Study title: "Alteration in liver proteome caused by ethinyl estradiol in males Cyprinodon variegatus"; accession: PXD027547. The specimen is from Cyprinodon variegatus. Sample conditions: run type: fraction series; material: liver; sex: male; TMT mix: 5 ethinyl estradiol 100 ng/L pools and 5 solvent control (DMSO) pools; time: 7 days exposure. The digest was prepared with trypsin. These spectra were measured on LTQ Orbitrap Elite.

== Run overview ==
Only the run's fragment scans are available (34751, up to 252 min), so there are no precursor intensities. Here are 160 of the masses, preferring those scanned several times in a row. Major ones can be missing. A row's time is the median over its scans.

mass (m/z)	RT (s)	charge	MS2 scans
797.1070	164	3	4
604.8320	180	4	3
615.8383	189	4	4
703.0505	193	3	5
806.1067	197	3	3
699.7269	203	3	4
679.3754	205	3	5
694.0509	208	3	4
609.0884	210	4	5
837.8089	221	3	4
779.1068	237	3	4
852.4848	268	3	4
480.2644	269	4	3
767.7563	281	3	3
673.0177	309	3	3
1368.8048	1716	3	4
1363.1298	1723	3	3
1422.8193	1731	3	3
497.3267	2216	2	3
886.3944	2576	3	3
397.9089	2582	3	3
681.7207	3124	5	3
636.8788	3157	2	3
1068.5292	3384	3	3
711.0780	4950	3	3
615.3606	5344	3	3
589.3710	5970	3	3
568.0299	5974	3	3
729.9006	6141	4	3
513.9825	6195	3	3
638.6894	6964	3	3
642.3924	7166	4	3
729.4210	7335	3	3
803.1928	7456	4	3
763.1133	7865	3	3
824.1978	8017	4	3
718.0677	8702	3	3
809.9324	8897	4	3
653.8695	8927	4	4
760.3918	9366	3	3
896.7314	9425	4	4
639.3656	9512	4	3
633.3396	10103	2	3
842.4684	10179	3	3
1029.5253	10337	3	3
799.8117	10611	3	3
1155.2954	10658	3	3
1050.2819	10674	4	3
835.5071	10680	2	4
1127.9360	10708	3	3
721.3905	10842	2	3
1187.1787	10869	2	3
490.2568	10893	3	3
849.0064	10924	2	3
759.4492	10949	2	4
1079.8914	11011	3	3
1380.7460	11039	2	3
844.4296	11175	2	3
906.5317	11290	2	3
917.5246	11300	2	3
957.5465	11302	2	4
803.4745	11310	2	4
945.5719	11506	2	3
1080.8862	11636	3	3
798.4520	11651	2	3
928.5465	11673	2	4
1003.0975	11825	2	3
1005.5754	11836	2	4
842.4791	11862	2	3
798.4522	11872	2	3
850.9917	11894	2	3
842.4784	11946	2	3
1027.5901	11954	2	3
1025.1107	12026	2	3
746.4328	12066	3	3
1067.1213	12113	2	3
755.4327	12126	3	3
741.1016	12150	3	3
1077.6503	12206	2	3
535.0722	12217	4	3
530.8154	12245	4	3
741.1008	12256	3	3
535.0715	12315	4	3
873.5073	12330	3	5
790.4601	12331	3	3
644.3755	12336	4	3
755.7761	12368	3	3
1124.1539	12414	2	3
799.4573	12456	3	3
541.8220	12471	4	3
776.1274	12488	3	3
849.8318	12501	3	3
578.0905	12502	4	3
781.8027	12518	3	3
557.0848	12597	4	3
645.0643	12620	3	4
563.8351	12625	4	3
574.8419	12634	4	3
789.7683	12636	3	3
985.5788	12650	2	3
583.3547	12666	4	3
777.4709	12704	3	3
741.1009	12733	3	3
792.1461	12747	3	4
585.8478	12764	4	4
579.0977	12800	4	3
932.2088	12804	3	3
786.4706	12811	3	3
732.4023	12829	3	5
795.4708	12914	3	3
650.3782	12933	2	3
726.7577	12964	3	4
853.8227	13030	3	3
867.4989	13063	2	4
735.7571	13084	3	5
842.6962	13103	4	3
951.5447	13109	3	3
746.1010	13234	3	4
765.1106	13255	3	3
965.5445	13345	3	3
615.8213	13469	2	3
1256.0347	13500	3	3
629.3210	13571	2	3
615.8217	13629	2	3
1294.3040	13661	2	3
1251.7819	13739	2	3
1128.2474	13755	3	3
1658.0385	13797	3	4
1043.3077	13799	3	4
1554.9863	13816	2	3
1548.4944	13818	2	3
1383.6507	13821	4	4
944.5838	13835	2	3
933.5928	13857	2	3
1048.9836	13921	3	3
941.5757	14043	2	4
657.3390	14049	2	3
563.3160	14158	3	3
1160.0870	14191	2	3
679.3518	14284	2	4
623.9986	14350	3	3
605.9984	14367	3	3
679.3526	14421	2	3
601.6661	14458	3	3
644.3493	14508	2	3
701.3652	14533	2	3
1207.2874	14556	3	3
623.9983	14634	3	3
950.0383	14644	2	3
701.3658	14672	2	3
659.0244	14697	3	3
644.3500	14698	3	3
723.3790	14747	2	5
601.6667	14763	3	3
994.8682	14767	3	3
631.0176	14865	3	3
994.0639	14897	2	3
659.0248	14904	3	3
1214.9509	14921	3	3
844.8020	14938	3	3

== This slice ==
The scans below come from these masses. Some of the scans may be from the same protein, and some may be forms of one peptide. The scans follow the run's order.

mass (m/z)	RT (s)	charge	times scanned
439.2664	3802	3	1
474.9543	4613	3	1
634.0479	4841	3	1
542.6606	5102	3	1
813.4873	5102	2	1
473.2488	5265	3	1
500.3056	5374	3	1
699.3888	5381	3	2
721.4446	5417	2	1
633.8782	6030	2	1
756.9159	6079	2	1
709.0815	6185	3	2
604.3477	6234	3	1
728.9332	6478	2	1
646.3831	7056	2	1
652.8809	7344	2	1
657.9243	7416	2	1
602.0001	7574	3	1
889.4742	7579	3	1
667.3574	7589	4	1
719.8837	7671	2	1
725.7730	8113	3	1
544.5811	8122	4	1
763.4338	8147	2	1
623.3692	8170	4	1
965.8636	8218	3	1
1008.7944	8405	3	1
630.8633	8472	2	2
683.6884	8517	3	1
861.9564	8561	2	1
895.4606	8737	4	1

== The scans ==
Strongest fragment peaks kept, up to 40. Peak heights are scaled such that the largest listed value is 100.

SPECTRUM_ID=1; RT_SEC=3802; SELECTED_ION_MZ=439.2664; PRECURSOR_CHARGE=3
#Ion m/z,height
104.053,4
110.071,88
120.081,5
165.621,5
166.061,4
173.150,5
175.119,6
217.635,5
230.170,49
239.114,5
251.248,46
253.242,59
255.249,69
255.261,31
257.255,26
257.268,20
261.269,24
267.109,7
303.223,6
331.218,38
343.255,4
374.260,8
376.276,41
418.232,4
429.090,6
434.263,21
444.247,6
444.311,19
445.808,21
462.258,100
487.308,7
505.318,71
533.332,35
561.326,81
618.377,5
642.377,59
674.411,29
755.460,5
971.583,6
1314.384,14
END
Proposed peptide: (+229.16)-TMVIHEK(+229.16), almost certain
Fragment matches: 376.28 = y1, 505.32 = y2, 642.38 = y3, 755.46 = y4, 331.22 = b1, 462.26 = b2, 561.33 = b3, 674.41 = b4, 487.31 = y2-H2O, 444.25 = b2-H2O, 303.22 = a1, 434.26 = a2, 533.33 = a3, 239.11 = internal HE-CO, 267.11 = internal HE, 104.05 = imm(M), 110.07 = imm(H), 230.17 = tag ion

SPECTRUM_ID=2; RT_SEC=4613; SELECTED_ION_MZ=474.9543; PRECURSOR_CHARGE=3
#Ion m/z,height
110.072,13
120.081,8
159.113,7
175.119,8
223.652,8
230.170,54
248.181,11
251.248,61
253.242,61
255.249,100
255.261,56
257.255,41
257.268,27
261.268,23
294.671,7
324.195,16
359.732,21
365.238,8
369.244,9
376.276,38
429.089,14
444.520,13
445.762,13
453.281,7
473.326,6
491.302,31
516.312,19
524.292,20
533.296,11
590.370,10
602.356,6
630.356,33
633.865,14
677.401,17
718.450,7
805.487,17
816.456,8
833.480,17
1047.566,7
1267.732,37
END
Proposed peptide: (+229.16)-RFNVSVDK(+229.16), almost certain
Fragment matches: 376.28 = y1, 491.30 = y2, 590.37 = y3, 677.40 = y4, 445.76 = y6^2, 324.20 = b3^2, 833.48 = b5, 524.29 = b7^2, 516.31 = b2-NH3, 630.36 = b3-NH3, 816.46 = b5-NH3, 805.49 = a5, 120.08 = imm(F), 230.17 = tag ion

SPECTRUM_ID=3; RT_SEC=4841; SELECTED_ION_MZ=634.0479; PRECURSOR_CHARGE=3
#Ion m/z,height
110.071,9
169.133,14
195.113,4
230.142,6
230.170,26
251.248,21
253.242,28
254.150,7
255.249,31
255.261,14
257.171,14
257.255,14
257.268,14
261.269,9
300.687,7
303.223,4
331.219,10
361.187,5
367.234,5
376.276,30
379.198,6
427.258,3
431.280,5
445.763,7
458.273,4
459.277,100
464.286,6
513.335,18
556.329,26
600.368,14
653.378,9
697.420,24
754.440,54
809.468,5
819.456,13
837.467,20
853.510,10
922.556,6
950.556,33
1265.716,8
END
Proposed peptide: (+229.16)-TQPPPSLPVGPSHK(+229.16), highly likely
Fragment matches: 376.28 = y1, 513.34 = y2, 257.17 = y2^2, 600.37 = y3, 300.69 = y3^2, 697.42 = y4, 754.44 = y5, 853.51 = y6, 427.26 = y6^2, 331.22 = b1, 459.28 = b2, 556.33 = b3, 653.38 = b4, 837.47 = b6, 950.56 = b7, 819.46 = b6-H2O, 303.22 = a1, 431.28 = a2, 809.47 = a6, 922.56 = a7, 195.11 = internal PP, 254.15 = internal PVG, 367.23 = internal LPVG, 379.20 = internal PPPS, 110.07 = imm(H), 230.17 = tag ion

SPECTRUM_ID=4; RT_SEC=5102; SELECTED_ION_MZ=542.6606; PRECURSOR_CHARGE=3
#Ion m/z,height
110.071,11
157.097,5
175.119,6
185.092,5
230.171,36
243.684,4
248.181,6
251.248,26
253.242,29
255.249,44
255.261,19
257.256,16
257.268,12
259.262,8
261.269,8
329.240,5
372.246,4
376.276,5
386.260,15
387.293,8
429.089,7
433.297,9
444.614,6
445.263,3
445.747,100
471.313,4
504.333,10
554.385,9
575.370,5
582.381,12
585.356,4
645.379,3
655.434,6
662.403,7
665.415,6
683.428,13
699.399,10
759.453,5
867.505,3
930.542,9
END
Proposed peptide: (+229.16)-VGPVTPSPSAAGK(+229.16), almost certain
Fragment matches: 376.28 = y1, 433.30 = y2, 504.33 = y3, 575.37 = y4, 662.40 = y5, 759.45 = y6, 329.24 = b1, 386.26 = b2, 582.38 = b4, 683.43 = b5, 867.51 = b7, 645.38 = y5-NH3, 665.42 = b5-H2O, 554.39 = a4, 655.43 = a5, 230.17 = tag ion

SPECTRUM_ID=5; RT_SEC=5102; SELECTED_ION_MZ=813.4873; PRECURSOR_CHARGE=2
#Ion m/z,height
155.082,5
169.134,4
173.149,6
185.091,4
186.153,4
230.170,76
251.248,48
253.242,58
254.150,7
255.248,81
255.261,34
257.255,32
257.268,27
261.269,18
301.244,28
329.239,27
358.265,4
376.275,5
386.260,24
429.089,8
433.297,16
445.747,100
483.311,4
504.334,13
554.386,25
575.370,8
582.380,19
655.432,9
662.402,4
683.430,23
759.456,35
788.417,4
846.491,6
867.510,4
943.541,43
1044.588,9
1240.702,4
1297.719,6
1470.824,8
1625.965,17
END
The same neutral mass as scan 4, in a different charge state and at about the same time. Shared peaks include scan 4's b5, b7, y1, y2, y3, y4, y5 and y6.
Proposed peptide: (+229.16)-VGPVTPSPSAAGK(+229.16), almost certain
Fragment matches: 376.28 = y1, 433.30 = y2, 504.33 = y3, 575.37 = y4, 662.40 = y5, 759.46 = y6, 846.49 = y7, 943.54 = y8, 1044.59 = y9, 1240.70 = y11, 1297.72 = y12, 329.24 = b1, 386.26 = b2, 483.31 = b3, 582.38 = b4, 683.43 = b5, 867.51 = b7, 301.24 = a1, 358.27 = a2, 554.39 = a4, 655.43 = a5, 1625.97 = p, 254.15 = internal GPV, 230.17 = tag ion

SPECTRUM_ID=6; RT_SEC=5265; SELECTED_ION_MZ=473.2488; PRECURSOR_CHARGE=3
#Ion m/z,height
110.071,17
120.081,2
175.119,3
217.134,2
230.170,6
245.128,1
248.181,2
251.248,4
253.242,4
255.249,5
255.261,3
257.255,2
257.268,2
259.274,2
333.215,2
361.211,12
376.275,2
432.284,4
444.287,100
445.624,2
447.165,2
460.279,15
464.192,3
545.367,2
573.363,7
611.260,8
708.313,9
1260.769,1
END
Proposed peptide: (+229.16)-MVLHPFC(+57.02)ER, almost certain
Fragment matches: 175.12 = y1, 464.19 = y3, 611.26 = y4, 708.31 = y5, 361.21 = b1, 460.28 = b2, 573.36 = b3, 447.17 = y3-NH3, 333.22 = a1, 432.28 = a2, 545.37 = a3, 110.07 = imm(H), 120.08 = imm(F), 230.17 = tag ion

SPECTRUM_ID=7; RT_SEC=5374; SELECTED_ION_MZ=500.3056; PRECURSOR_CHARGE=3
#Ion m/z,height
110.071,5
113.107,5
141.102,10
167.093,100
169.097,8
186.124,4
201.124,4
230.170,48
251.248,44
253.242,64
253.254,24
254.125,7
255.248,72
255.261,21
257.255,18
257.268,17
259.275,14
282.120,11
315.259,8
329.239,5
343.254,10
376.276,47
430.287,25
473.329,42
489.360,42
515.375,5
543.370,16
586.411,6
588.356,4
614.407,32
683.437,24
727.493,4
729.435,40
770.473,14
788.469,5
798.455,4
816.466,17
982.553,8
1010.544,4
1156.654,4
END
Proposed peptide: (+229.16)-ISLADSH(+57.02)LK(+229.16), highly likely
Fragment matches: 376.28 = y1, 489.36 = y2, 683.44 = y3, 770.47 = y4, 1156.65 = y8, 343.25 = b1, 430.29 = b2, 543.37 = b3, 614.41 = b4, 729.44 = b5, 816.47 = b6, 1010.54 = b7, 798.46 = b6-H2O, 315.26 = a1, 515.38 = a3, 586.41 = a4, 788.47 = a6, 982.55 = a7, 110.07 = imm(H), 230.17 = tag ion

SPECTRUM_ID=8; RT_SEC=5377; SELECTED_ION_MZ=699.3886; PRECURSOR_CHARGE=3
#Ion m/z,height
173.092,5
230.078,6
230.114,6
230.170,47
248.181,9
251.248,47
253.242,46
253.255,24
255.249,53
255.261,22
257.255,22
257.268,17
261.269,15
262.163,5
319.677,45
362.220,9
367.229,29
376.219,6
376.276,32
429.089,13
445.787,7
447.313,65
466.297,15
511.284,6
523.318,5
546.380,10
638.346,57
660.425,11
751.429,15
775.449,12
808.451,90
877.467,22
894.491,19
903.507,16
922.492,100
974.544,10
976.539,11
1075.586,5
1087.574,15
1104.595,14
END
Proposed peptide: (+229.16)-HVGDLGNVTAGADNVAK(+229.16), almost certain
Fragment matches: 376.28 = y1, 447.31 = y2, 546.38 = y3, 660.43 = y4, 775.45 = y5, 903.51 = y7, 974.54 = y8, 1075.59 = y9, 367.23 = b1, 466.30 = b2, 523.32 = b3, 262.16 = b3^2, 638.35 = b4, 319.68 = b4^2, 751.43 = b5, 376.22 = b5^2, 808.45 = b6, 922.49 = b7, 511.28 = b8^2, 1104.60 = b9-H2O, 173.09 = internal TA, 230.08 = internal DN, 230.11 = internal TAG, 230.17 = tag ion

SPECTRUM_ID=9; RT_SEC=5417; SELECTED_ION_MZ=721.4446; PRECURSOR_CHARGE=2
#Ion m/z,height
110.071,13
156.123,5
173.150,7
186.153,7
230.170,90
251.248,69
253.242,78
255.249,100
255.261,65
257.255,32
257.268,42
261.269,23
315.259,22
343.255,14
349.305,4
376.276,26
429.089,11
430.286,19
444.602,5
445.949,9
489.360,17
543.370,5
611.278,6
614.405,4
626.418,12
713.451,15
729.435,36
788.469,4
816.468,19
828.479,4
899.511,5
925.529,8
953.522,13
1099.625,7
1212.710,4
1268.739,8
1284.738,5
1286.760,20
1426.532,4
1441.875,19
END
Relative to scan 7, this peptide measures about 57.02 Da lighter. Shared peaks include scan 7's b1, b2, b3, b4, b5, b6, y1 and y2. Shifted by that mass: that scan's b7 to 953.52, y3 to 626.42, y4 to 713.45, y8 to 1099.63.
Proposed peptide: (+229.16)-ISLADSHLK(+229.16), almost certain
Fragment matches: 376.28 = y1, 489.36 = y2, 626.42 = y3, 713.45 = y4, 828.48 = y5, 899.51 = y6, 1099.63 = y8, 343.26 = b1, 430.29 = b2, 543.37 = b3, 614.41 = b4, 729.44 = b5, 816.47 = b6, 953.52 = b7, 315.26 = a1, 788.47 = a6, 925.53 = a7, 1441.88 = p, 110.07 = imm(H), 230.17 = tag ion

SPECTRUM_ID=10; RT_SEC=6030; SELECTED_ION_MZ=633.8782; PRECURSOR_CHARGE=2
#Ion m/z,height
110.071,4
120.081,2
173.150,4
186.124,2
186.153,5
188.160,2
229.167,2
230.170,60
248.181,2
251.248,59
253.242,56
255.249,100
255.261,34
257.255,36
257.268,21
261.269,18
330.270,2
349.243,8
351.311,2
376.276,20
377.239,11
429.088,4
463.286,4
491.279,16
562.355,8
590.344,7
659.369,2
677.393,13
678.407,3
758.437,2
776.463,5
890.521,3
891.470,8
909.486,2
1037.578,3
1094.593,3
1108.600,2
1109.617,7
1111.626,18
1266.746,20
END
Proposed peptide: (+229.16)-FNVSVDK(+229.16), almost certain
Fragment matches: 376.28 = y1, 890.52 = y6, 377.24 = b1, 491.28 = b2, 590.34 = b3, 677.39 = b4, 776.46 = b5, 891.47 = b6, 659.37 = b4-H2O, 758.44 = b5-H2O, 349.24 = a1, 463.29 = a2, 562.36 = a3, 1266.75 = p, 120.08 = imm(F), 230.17 = tag ion

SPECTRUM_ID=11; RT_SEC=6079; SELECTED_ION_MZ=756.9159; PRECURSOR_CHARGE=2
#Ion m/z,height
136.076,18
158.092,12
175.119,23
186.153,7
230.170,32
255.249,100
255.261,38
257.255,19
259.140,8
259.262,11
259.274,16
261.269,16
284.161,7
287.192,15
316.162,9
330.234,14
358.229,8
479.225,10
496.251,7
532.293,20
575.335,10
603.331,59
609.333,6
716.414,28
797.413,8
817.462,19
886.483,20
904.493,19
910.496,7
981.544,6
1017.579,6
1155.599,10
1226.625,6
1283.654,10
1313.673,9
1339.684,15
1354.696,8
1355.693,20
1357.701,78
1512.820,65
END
Proposed peptide: (+229.16)-GASSALTSLYGTR, almost certain
Fragment matches: 175.12 = y1, 496.25 = y4, 609.33 = y5, 797.41 = y7, 910.50 = y8, 981.54 = y9, 1155.60 = y11, 287.19 = b1, 358.23 = b2, 532.29 = b4, 603.33 = b5, 716.41 = b6, 817.46 = b7, 904.49 = b8, 1017.58 = b9, 158.09 = y1-NH3, 259.14 = y2-NH3, 316.16 = y3-NH3, 479.23 = y4-NH3, 886.48 = b8-H2O, 330.23 = a2, 575.34 = a5, 1512.82 = p, 136.08 = imm(Y), 230.17 = tag ion

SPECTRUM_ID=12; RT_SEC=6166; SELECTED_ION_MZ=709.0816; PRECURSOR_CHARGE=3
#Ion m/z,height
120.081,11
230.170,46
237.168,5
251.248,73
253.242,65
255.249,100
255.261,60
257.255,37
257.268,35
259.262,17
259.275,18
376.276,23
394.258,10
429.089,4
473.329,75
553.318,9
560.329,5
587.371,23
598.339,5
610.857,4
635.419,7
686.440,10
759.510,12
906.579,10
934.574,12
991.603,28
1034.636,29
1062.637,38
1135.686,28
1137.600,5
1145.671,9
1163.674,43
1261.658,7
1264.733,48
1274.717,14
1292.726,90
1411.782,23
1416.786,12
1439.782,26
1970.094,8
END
Proposed peptide: (+229.16)-AK(+229.16)EFGATEFVNPK(+229.16), almost certain
Fragment matches: 376.28 = y1, 473.33 = y2, 237.17 = y2^2, 587.37 = y3, 686.44 = y4, 394.26 = b3^2, 934.57 = b4, 991.60 = b5, 1062.64 = b6, 1163.67 = b7, 1292.73 = b8, 1439.78 = b9, 1145.67 = b7-H2O, 1274.72 = b8-H2O, 759.51 = a3, 906.58 = a4, 1034.64 = a6, 1135.69 = a7, 1264.73 = a8, 120.08 = imm(F), 230.17 = tag ion

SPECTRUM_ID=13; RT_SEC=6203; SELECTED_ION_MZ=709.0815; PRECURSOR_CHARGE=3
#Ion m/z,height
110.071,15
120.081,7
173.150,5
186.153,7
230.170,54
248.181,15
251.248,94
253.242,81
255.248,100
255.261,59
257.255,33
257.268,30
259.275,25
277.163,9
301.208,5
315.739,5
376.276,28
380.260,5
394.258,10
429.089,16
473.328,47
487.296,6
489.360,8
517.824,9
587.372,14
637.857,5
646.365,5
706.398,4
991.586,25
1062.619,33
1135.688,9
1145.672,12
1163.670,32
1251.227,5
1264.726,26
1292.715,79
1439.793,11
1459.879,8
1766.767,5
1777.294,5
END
The same precursor as scan 12. The peaks in common include that scan's b5, b6, b7, b8, b9, y1, y2 and y3.
Proposed peptide: (+229.16)-AK(+229.16)EFGATEFVNPK(+229.16), almost certain
Fragment matches: 376.28 = y1, 473.33 = y2, 587.37 = y3, 301.21 = b1, 394.26 = b3^2, 991.59 = b5, 1062.62 = b6, 1163.67 = b7, 1292.72 = b8, 1439.79 = b9, 487.30 = b5-H2O^2, 1145.67 = b7-H2O, 637.86 = b8-H2O^2, 1135.69 = a7, 1264.73 = a8, 120.08 = imm(F), 230.17 = tag ion

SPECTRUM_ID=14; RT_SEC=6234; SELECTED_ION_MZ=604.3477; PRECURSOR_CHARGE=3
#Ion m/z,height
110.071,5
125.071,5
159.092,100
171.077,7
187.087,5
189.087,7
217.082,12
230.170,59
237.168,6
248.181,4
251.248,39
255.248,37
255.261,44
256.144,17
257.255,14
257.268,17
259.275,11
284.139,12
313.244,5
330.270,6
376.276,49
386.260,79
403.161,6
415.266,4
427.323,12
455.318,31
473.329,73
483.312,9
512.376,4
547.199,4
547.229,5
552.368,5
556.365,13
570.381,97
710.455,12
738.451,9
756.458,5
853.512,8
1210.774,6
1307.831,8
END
Proposed peptide: TDWTPK(+229.16)PWPPK(+229.16), almost certain
Fragment matches: 376.28 = y1, 473.33 = y2, 237.17 = y2^2, 570.38 = y3, 756.46 = y4, 853.51 = y5, 1210.77 = y6, 1307.83 = y7, 217.08 = b2, 403.16 = b3, 455.32 = y2-H2O, 552.37 = y3-H2O, 738.45 = y4-H2O, 189.09 = a2, 256.14 = internal PW-CO, 284.14 = internal PW, 556.37 = internal TPK(+229.16), 159.09 = imm(W), 230.17 = tag ion

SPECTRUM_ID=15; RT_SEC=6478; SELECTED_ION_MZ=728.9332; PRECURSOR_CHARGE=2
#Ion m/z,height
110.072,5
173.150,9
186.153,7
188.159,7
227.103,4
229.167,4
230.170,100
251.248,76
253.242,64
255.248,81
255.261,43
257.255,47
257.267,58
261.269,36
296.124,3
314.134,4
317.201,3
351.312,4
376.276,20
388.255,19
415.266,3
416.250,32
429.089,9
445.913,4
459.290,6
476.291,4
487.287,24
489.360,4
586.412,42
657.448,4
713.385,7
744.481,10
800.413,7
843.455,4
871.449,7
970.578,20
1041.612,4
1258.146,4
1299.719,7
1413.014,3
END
Proposed peptide: (+229.16)-WAPESAPLK(+229.16), almost certain
Fragment matches: 376.28 = y1, 489.36 = y2, 586.41 = y3, 657.45 = y4, 744.48 = y5, 970.58 = y7, 1041.61 = y8, 416.25 = b1, 487.29 = b2, 713.39 = b4, 800.41 = b5, 871.45 = b6, 388.26 = a1, 459.29 = a2, 843.46 = a6, 296.12 = internal PES-H2O, 314.13 = internal PES, 230.17 = tag ion

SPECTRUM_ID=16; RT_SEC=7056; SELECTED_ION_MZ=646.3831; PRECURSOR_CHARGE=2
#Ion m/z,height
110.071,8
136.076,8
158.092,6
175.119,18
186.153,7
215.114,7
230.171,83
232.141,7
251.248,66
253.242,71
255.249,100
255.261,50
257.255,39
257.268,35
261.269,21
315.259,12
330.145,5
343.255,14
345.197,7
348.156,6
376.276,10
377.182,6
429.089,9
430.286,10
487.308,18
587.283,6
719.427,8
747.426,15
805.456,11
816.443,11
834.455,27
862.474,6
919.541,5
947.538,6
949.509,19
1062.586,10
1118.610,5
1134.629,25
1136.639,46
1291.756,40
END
Proposed peptide: (+229.16)-LSGPYSIIGR, almost certain
Fragment matches: 175.12 = y1, 232.14 = y2, 805.46 = y7, 862.47 = y8, 949.51 = y9, 343.26 = b1, 430.29 = b2, 487.31 = b3, 747.43 = b5, 834.46 = b6, 947.54 = b7, 158.09 = y1-NH3, 215.11 = y2-NH3, 816.44 = b6-H2O, 315.26 = a1, 719.43 = a5, 919.54 = a7, 1291.76 = p, 330.15 = internal PYS-H2O, 348.16 = internal PYS, 136.08 = imm(Y), 230.17 = tag ion

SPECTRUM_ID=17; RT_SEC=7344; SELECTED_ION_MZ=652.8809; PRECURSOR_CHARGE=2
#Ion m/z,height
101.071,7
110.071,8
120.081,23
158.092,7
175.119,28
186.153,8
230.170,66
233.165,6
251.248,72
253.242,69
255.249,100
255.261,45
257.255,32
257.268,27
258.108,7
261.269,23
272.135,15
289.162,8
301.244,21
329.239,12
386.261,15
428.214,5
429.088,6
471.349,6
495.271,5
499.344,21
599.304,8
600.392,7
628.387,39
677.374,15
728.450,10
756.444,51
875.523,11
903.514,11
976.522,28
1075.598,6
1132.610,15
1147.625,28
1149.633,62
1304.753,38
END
Proposed peptide: (+229.16)-VGLEQFINR, almost certain
Fragment matches: 175.12 = y1, 289.16 = y2, 677.37 = y5, 976.52 = y8, 329.24 = b1, 386.26 = b2, 499.34 = b3, 628.39 = b4, 756.44 = b5, 903.51 = b6, 158.09 = y1-NH3, 272.14 = y2-NH3, 301.24 = a1, 471.35 = a3, 600.39 = a4, 728.45 = a5, 875.52 = a6, 1304.75 = p, 428.21 = internal GLEQ, 101.07 = imm(Q), 120.08 = imm(F), 230.17 = tag ion

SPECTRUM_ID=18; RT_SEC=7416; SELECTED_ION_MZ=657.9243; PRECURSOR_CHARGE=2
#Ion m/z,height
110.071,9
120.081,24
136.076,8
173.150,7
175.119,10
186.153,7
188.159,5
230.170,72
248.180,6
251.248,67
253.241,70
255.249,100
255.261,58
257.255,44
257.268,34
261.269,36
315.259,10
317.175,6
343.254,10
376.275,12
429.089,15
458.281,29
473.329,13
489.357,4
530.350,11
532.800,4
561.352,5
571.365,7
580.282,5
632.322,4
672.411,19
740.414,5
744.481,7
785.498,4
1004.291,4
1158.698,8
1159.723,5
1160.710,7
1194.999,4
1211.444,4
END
Proposed peptide: (+229.16)-LDITIGPK(+229.16), almost certain
Fragment matches: 376.28 = y1, 473.33 = y2, 530.35 = y3, 744.48 = y5, 343.25 = b1, 458.28 = b2, 571.37 = b3, 672.41 = b4, 785.50 = b5, 315.26 = a1, 230.17 = tag ion

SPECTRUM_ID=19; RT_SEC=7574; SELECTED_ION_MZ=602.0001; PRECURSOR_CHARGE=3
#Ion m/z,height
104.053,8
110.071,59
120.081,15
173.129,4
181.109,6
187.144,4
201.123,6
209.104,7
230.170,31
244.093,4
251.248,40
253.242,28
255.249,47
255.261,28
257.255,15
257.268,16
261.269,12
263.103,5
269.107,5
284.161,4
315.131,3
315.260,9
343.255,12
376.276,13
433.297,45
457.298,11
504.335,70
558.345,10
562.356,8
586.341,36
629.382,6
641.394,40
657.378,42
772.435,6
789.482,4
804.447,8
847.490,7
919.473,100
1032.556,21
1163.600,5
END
Proposed peptide: (+229.16)-INEAFDLMHAGK(+229.16), almost certain
Fragment matches: 376.28 = y1, 433.30 = y2, 504.34 = y3, 641.39 = y4, 772.44 = y5, 343.26 = b1, 457.30 = b2, 586.34 = b3, 657.38 = b4, 804.45 = b5, 919.47 = b6, 1032.56 = b7, 1163.60 = b8, 315.26 = a1, 558.35 = a3, 629.38 = a4, 181.11 = internal HA-CO, 209.10 = internal HA, 244.09 = internal NE, 263.10 = internal FD, 269.11 = internal MH, 315.13 = internal NEA, 104.05 = imm(M), 110.07 = imm(H), 120.08 = imm(F), 230.17 = tag ion

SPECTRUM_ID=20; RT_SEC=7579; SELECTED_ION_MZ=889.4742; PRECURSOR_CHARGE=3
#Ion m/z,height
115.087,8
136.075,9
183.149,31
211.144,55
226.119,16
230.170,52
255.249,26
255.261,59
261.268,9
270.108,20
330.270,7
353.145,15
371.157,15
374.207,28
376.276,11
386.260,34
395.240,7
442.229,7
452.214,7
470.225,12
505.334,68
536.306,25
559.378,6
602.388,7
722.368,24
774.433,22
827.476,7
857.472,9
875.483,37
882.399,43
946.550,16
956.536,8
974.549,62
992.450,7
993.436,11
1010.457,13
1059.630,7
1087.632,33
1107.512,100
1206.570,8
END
Proposed peptide: FK(+229.16)PGDTVIPLYVPQC(+57.02)GEC(+57.02)K(+229.16), almost certain
Fragment matches: 376.28 = y1, 536.31 = y2, 722.37 = y4, 882.40 = y5, 1010.46 = y6, 1107.51 = y7, 1206.57 = y8, 505.33 = b2, 602.39 = b3, 774.43 = b5, 875.48 = b6, 974.55 = b7, 1087.63 = b8, 992.45 = y6-H2O, 993.44 = y6-NH3, 857.47 = b6-H2O, 956.54 = b7-H2O, 946.55 = a7, 183.15 = internal IP-CO, 211.14 = internal IP, 226.12 = internal PQ, 270.11 = internal PGD, 371.16 = internal PGDT, 374.21 = internal PLY, 470.23 = internal PGDTV, 136.08 = imm(Y), 230.17 = tag ion

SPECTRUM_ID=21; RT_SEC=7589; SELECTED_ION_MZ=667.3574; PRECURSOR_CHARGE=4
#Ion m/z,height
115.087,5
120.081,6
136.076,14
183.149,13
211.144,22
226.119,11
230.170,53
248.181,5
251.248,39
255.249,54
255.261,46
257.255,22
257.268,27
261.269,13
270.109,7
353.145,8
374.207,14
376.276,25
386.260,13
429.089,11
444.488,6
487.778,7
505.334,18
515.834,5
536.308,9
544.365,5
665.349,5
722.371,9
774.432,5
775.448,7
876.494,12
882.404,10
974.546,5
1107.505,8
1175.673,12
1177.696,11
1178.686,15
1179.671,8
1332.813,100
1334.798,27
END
Same neutral mass as scan 20, at another charge and at about the same time. Shared peaks include scan 20's b2, b5, b7, y1, y2, y4, y5 and y7.
Proposed peptide: FK(+229.16)PGDTVIPLYVPQC(+57.02)GEC(+57.02)K(+229.16), almost certain
Fragment matches: 376.28 = y1, 536.31 = y2, 665.35 = y3, 722.37 = y4, 882.40 = y5, 1107.51 = y7, 505.33 = b2, 774.43 = b5, 974.55 = b7, 487.78 = b7^2, 120.08 = imm(F), 136.08 = imm(Y), 230.17 = tag ion

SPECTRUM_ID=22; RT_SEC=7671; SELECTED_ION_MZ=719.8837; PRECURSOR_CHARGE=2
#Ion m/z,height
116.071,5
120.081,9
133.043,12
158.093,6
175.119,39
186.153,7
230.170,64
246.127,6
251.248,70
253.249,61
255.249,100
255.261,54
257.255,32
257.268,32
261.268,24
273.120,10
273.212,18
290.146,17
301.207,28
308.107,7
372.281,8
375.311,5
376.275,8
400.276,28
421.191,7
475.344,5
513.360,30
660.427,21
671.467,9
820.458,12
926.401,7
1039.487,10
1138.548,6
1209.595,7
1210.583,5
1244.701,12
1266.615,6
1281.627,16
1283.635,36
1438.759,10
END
Proposed peptide: (+229.16)-AVLFC(+57.02)LSEDR, almost certain
Fragment matches: 175.12 = y1, 290.15 = y2, 926.40 = y7, 1039.49 = y8, 1138.55 = y9, 301.21 = b1, 400.28 = b2, 513.36 = b3, 660.43 = b4, 820.46 = b5, 158.09 = y1-NH3, 273.12 = y2-NH3, 273.21 = a1, 372.28 = a2, 1438.76 = p, 421.19 = internal LFC(+57.02), 120.08 = imm(F), 133.04 = imm(C(cam)), 230.17 = tag ion

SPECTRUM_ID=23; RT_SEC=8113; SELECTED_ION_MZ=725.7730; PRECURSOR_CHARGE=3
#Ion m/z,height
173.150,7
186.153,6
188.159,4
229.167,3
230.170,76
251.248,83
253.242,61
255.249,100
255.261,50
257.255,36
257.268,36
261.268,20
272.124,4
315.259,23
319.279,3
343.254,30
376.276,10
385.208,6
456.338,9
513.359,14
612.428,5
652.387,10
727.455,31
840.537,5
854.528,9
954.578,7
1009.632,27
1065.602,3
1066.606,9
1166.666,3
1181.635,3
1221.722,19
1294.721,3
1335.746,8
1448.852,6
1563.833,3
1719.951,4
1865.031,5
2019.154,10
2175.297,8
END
Proposed peptide: (+229.16)-IIGVDINPDK(+229.16)FEK(+229.16), almost certain
Fragment matches: 376.28 = y1, 652.39 = y3, 1221.72 = y6, 1448.85 = y8, 343.25 = b1, 456.34 = b2, 513.36 = b3, 612.43 = b4, 727.46 = b5, 840.54 = b6, 954.58 = b7, 1166.67 = b9, 315.26 = a1, 2175.30 = p, 272.12 = internal GVD, 385.21 = internal IGVD, 230.17 = tag ion

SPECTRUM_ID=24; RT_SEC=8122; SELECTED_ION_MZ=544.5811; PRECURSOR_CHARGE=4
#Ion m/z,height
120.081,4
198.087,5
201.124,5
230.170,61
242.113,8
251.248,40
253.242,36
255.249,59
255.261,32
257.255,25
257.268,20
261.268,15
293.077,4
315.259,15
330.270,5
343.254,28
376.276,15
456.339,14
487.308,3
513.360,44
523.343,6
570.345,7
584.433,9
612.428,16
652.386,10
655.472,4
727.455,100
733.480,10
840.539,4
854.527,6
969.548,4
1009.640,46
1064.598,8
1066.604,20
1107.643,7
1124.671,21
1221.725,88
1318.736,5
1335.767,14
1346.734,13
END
Same neutral mass as scan 23, in a different charge state and at about the same time. Shared peaks include scan 23's b2, b3, b4, b5, b6, y1, y3 and y6.
Proposed peptide: (+229.16)-IIGVDINPDK(+229.16)FEK(+229.16), almost certain
Fragment matches: 376.28 = y1, 652.39 = y3, 1009.64 = y4, 1124.67 = y5, 1221.73 = y6, 1335.77 = y7, 343.25 = b1, 456.34 = b2, 513.36 = b3, 612.43 = b4, 727.46 = b5, 840.54 = b6, 487.31 = y2-H2O, 1107.64 = y5-NH3, 1318.74 = y7-NH3, 315.26 = a1, 584.43 = a4, 570.35 = internal PDK(+229.16), 120.08 = imm(F), 230.17 = tag ion

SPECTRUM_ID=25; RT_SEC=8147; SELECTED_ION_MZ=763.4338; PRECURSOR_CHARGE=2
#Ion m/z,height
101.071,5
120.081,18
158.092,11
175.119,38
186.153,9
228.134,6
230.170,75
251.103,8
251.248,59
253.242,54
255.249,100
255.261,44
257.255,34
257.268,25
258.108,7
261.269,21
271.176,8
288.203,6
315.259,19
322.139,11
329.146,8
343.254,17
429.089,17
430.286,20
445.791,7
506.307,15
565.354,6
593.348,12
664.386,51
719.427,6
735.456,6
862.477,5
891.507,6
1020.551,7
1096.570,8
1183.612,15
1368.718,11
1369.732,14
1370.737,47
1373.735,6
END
Proposed peptide: (+229.16)-LSYAVQEAFIR, almost certain
Fragment matches: 175.12 = y1, 288.20 = y2, 506.31 = y4, 862.48 = y7, 1096.57 = y9, 1183.61 = y10, 343.25 = b1, 430.29 = b2, 593.35 = b3, 664.39 = b4, 891.51 = b6, 1020.55 = b7, 158.09 = y1-NH3, 271.18 = y2-NH3, 315.26 = a1, 565.35 = a3, 322.14 = internal SYA, 329.15 = internal QEA, 101.07 = imm(Q), 120.08 = imm(F), 230.17 = tag ion

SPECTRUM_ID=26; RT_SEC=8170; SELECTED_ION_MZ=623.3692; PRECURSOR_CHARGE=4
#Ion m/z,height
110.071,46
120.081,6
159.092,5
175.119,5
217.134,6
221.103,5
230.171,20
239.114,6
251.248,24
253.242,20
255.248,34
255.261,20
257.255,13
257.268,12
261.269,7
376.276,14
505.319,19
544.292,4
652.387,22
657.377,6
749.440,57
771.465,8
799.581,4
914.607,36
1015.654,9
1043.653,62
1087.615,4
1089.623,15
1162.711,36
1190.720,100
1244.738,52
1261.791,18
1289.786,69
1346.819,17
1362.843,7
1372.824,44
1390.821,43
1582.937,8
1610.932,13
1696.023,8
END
Proposed peptide: (+229.16)-LK(+229.16)VDEFVTHTLPFEK(+229.16), almost certain
Fragment matches: 376.28 = y1, 505.32 = y2, 652.39 = y3, 749.44 = y4, 799.58 = b3, 914.61 = b4, 1043.65 = b5, 1190.72 = b6, 1289.79 = b7, 1372.82 = b8-H2O, 1610.93 = b10-H2O, 1015.65 = a5, 1261.79 = a7, 221.10 = internal TH-H2O, 239.11 = internal TH, 110.07 = imm(H), 120.08 = imm(F), 230.17 = tag ion

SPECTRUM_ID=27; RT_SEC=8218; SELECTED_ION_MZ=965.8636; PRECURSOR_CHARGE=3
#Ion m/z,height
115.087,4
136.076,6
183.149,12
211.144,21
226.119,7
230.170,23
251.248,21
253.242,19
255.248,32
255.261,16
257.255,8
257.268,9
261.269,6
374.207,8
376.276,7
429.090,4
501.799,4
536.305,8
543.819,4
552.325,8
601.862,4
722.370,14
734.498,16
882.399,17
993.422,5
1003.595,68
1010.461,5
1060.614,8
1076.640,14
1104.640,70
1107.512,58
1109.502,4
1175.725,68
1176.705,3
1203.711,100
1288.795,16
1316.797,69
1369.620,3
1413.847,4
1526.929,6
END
Relative to scan 20, the neutral mass is about 229.17 Da heavier. Shared peaks include that scan's y1, y2, y4, y5, y6 and y7. Shifted by that mass: scan 20's b2 to 734.50, b5 to 1003.60, b6 to 1104.64, b7 to 1203.71, b8 to 1316.80.
Proposed peptide: (+229.16)-FK(+229.16)PGDTVIPLYVPQC(+57.02)GEC(+57.02)K(+229.16), almost certain
Fragment matches: 376.28 = y1, 536.31 = y2, 722.37 = y4, 882.40 = y5, 1010.46 = y6, 1107.51 = y7, 734.50 = b2, 1003.60 = b5, 1104.64 = b6, 1203.71 = b7, 1316.80 = b8, 1413.85 = b9, 1526.93 = b10, 993.42 = y6-NH3, 543.82 = b6-H2O^2, 1288.80 = a8, 183.15 = internal IP-CO, 211.14 = internal IP, 226.12 = internal PQ, 374.21 = internal PLY, 136.08 = imm(Y), 230.17 = tag ion

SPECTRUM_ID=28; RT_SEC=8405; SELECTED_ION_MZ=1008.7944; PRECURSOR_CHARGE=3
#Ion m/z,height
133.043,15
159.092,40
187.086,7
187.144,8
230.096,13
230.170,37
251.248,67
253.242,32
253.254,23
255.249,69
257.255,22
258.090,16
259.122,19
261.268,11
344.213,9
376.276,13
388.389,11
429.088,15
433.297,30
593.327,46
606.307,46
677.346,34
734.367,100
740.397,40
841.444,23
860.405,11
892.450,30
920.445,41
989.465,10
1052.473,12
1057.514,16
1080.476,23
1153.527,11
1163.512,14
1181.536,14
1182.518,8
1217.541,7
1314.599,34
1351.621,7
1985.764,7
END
Proposed peptide: (+229.16)-NFDAGWC(+57.02)TIGASSNPC(+57.02)SETFC(+57.02)GK(+229.16), almost certain
Fragment matches: 376.28 = y1, 433.30 = y2, 593.33 = y3, 740.40 = y4, 841.44 = y5, 1057.51 = y7, 1217.54 = y8, 1314.60 = y9, 344.21 = b1, 606.31 = b3, 677.35 = b4, 734.37 = b5, 920.45 = b6, 1080.48 = b7, 1351.62 = b10, 1163.51 = b8-H2O, 892.45 = a6, 230.10 = internal PC(+57.02)-CO, 258.09 = internal PC(+57.02), 133.04 = imm(C(cam)), 159.09 = imm(W), 230.17 = tag ion

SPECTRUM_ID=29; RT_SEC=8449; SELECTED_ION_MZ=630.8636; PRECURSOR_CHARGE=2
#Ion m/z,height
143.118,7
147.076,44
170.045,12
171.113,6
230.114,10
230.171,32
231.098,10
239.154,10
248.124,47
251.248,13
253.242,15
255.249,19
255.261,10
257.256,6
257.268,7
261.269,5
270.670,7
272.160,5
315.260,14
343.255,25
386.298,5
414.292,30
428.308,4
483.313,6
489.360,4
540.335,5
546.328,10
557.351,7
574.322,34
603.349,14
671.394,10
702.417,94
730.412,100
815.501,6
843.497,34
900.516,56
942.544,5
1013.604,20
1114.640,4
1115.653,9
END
Proposed peptide: (+229.16)-LAC(+57.02)GVIGITQ, almost certain
Fragment matches: 147.08 = y1, 248.12 = y2, 343.26 = b1, 414.29 = b2, 574.32 = b3, 730.41 = b5, 843.50 = b6, 900.52 = b7, 1013.60 = b8, 1114.64 = b9, 230.11 = y2-H2O, 231.10 = y2-NH3, 315.26 = a1, 386.30 = a2, 546.33 = a3, 702.42 = a5, 815.50 = a6, 143.12 = internal IG-CO, 171.11 = internal IG, 272.16 = internal GIT, 230.17 = tag ion

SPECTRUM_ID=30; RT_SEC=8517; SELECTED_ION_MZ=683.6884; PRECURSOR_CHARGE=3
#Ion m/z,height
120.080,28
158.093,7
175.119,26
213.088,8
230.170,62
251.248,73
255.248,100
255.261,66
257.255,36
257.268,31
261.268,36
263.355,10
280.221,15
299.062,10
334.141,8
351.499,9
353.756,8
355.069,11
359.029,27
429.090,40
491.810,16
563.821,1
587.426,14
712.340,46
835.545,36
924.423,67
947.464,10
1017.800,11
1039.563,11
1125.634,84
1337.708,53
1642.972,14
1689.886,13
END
Proposed peptide: (+229.16)-K(+229.16)FEFDPDFGFGER, more likely than not
Fragment matches: 175.12 = y1, 712.34 = y6, 924.42 = y8, 587.43 = b1, 1125.63 = b5, 1337.71 = b7, 158.09 = y1-NH3, 835.55 = a3, 334.14 = internal FGE, 120.08 = imm(F), 230.17 = tag ion

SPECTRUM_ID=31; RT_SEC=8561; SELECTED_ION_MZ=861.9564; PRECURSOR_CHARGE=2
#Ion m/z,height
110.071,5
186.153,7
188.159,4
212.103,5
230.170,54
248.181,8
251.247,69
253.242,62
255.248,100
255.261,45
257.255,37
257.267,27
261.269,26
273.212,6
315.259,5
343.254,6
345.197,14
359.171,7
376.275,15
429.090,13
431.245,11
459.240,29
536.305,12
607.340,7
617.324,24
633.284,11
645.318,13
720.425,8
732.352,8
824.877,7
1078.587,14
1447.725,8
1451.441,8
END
Proposed peptide: (+229.16)-DNWPNFLAC(+57.02)K(+229.16), almost certain
Fragment matches: 376.28 = y1, 536.31 = y2, 607.34 = y3, 720.43 = y4, 1078.59 = y7, 345.20 = b1, 459.24 = b2, 645.32 = b3, 431.25 = a2, 617.32 = a3, 359.17 = internal PNF, 230.17 = tag ion

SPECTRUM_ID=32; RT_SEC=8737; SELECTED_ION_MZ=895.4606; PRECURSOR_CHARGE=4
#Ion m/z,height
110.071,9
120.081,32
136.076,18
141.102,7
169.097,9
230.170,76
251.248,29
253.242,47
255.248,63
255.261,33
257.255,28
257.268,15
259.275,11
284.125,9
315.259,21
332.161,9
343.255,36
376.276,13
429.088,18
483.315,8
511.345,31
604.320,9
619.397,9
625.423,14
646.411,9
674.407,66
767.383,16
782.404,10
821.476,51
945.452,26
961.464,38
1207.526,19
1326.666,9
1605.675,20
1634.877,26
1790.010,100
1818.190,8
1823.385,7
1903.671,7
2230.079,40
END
Proposed peptide: (+229.16)-IPAYFVTVNDPAVK(+229.16)PGEDMDGHYWVSGR, highly likely
Fragment matches: 604.32 = y5, 767.38 = y6, 961.46 = y8, 1207.53 = y10, 1605.68 = y14, 2230.08 = y18, 343.26 = b1, 511.35 = b3, 674.41 = b4, 821.48 = b5, 315.26 = a1, 646.41 = a4, 141.10 = internal PA-CO, 169.10 = internal PA, 284.13 = internal DPA, 332.16 = internal PAY, 625.42 = internal PAVK(+229.16), 110.07 = imm(H), 120.08 = imm(F), 136.08 = imm(Y), 230.17 = tag ion

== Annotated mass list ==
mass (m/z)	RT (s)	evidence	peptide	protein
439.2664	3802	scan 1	(+229.16)-TMVIHEK(+229.16)	Superoxide dismutase [Cu-Zn] (A0A3Q2EED7)
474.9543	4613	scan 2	(+229.16)-RFNVSVDK(+229.16)	Valine--tRNA ligase (A0A3Q2DI65)
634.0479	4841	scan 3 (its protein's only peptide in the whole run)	(+229.16)-TQPPPSLPVGPSHK(+229.16)	NADH dehydrogenase [ubiquinone] 1 alpha subcomplex subunit 7 (A0A3Q2EG65) (rests on one peptide)
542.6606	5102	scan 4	(+229.16)-VGPVTPSPSAAGK(+229.16)	Valine--tRNA ligase (A0A3Q2DI65)
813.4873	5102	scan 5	(+229.16)-VGPVTPSPSAAGK(+229.16)	Valine--tRNA ligase (A0A3Q2DI65)
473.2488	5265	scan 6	(+229.16)-MVLHPFC(+57.02)ER	Valine--tRNA ligase (A0A3Q2DI65)
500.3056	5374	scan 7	(+229.16)-ISLADSH(+57.02)LK(+229.16)	Superoxide dismutase [Cu-Zn] (A0A3Q2EED7)
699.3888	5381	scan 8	(+229.16)-HVGDLGNVTAGADNVAK(+229.16)	Superoxide dismutase [Cu-Zn] (A0A3Q2EED7)
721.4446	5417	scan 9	(+229.16)-ISLADSHLK(+229.16)	Superoxide dismutase [Cu-Zn] (A0A3Q2EED7)
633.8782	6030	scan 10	(+229.16)-FNVSVDK(+229.16)	Valine--tRNA ligase (A0A3Q2DI65)
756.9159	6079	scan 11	(+229.16)-GASSALTSLYGTR	Carboxypeptidase B (A0A3Q2G073)
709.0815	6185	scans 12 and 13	(+229.16)-AK(+229.16)EFGATEFVNPK(+229.16)	S-(hydroxymethyl)glutathione dehydrogenase (A0A3Q2DLU3)
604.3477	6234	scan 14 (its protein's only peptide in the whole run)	TDWTPK(+229.16)PWPPK(+229.16)	Mitochondria localized glutamic acid rich protein (A0A3Q2DM01) (rests on one peptide)
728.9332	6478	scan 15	(+229.16)-WAPESAPLK(+229.16)	Cofilin 2 (muscle) (A0A3Q2CLJ7)
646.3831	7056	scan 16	(+229.16)-LSGPYSIIGR	Superoxide dismutase [Cu-Zn] (A0A3Q2EED7)
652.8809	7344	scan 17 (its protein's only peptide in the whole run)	(+229.16)-VGLEQFINR	Sorting nexin 12 (A0A3Q2GKF3) (rests on one peptide)
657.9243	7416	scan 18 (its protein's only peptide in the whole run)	(+229.16)-LDITIGPK(+229.16)	AP-3 complex subunit mu-1 (A0A3Q2GNR9) (rests on one peptide)
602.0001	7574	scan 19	(+229.16)-INEAFDLMHAGK(+229.16)	S-(hydroxymethyl)glutathione dehydrogenase (A0A3Q2DLU3)
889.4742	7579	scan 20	FK(+229.16)PGDTVIPLYVPQC(+57.02)GEC(+57.02)K(+229.16)	S-(hydroxymethyl)glutathione dehydrogenase (A0A3Q2DLU3)
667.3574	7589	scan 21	FK(+229.16)PGDTVIPLYVPQC(+57.02)GEC(+57.02)K(+229.16)	S-(hydroxymethyl)glutathione dehydrogenase (A0A3Q2DLU3)
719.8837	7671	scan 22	(+229.16)-AVLFC(+57.02)LSEDR	Cofilin 2 (muscle) (A0A3Q2CLJ7)
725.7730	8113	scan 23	(+229.16)-IIGVDINPDK(+229.16)FEK(+229.16)	S-(hydroxymethyl)glutathione dehydrogenase (A0A3Q2DLU3)
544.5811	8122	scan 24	(+229.16)-IIGVDINPDK(+229.16)FEK(+229.16)	S-(hydroxymethyl)glutathione dehydrogenase (A0A3Q2DLU3)
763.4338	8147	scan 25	(+229.16)-LSYAVQEAFIR	Valine--tRNA ligase (A0A3Q2DI65)
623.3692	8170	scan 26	(+229.16)-LK(+229.16)VDEFVTHTLPFEK(+229.16)	S-(hydroxymethyl)glutathione dehydrogenase (A0A3Q2DLU3)
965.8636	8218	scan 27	(+229.16)-FK(+229.16)PGDTVIPLYVPQC(+57.02)GEC(+57.02)K(+229.16)	S-(hydroxymethyl)glutathione dehydrogenase (A0A3Q2DLU3)
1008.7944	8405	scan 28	(+229.16)-NFDAGWC(+57.02)TIGASSNPC(+57.02)SETFC(+57.02)GK(+229.16)	Carboxypeptidase B (A0A3Q2G073)
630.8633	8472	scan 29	(+229.16)-LAC(+57.02)GVIGITQ	Superoxide dismutase [Cu-Zn] (A0A3Q2EED7)
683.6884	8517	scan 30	(+229.16)-K(+229.16)FEFDPDFGFGER (uncertain)	NADH dehydrogenase [ubiquinone] 1 beta subcomplex subunit 7 (A0A3Q2DYE1), if the peptide is right
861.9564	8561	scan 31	(+229.16)-DNWPNFLAC(+57.02)K(+229.16)	NADH dehydrogenase [ubiquinone] 1 beta subcomplex subunit 7 (A0A3Q2DYE1)
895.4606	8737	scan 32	(+229.16)-IPAYFVTVNDPAVK(+229.16)PGEDMDGHYWVSGR	Valine--tRNA ligase (A0A3Q2DI65)

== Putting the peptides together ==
- Scans 1, 7, 8, 9, 16 and 29: 5 peptides of Superoxide dismutase [Cu-Zn] (A0A3Q2EED7). These scans cover residues 81-123 and 145-154 of its 154 residues.
- Scans 2, 4, 5, 6, 10, 25 and 32: 6 peptides of Valine--tRNA ligase (A0A3Q2DI65). These scans cover residues 206-218, 459-469, 569-577, 737-764 and 776-783 of its 1276 residues.
- Scans 11 and 28: 2 peptides of Carboxypeptidase B (A0A3Q2G073). These scans cover residues 259-281 and 339-351 of its 423 residues.
- Scans 12, 13, 19, 20, 21, 23, 24, 26 and 27: 5 peptides of S-(hydroxymethyl)glutathione dehydrogenase (A0A3Q2DLU3). These scans cover residues 85-103, 221-246 and 342-368 of its 376 residues.
- Scans 15 and 22: 2 peptides of Cofilin 2 (muscle) (A0A3Q2CLJ7). These scans cover residues 35-44 and 104-112 of its 166 residues.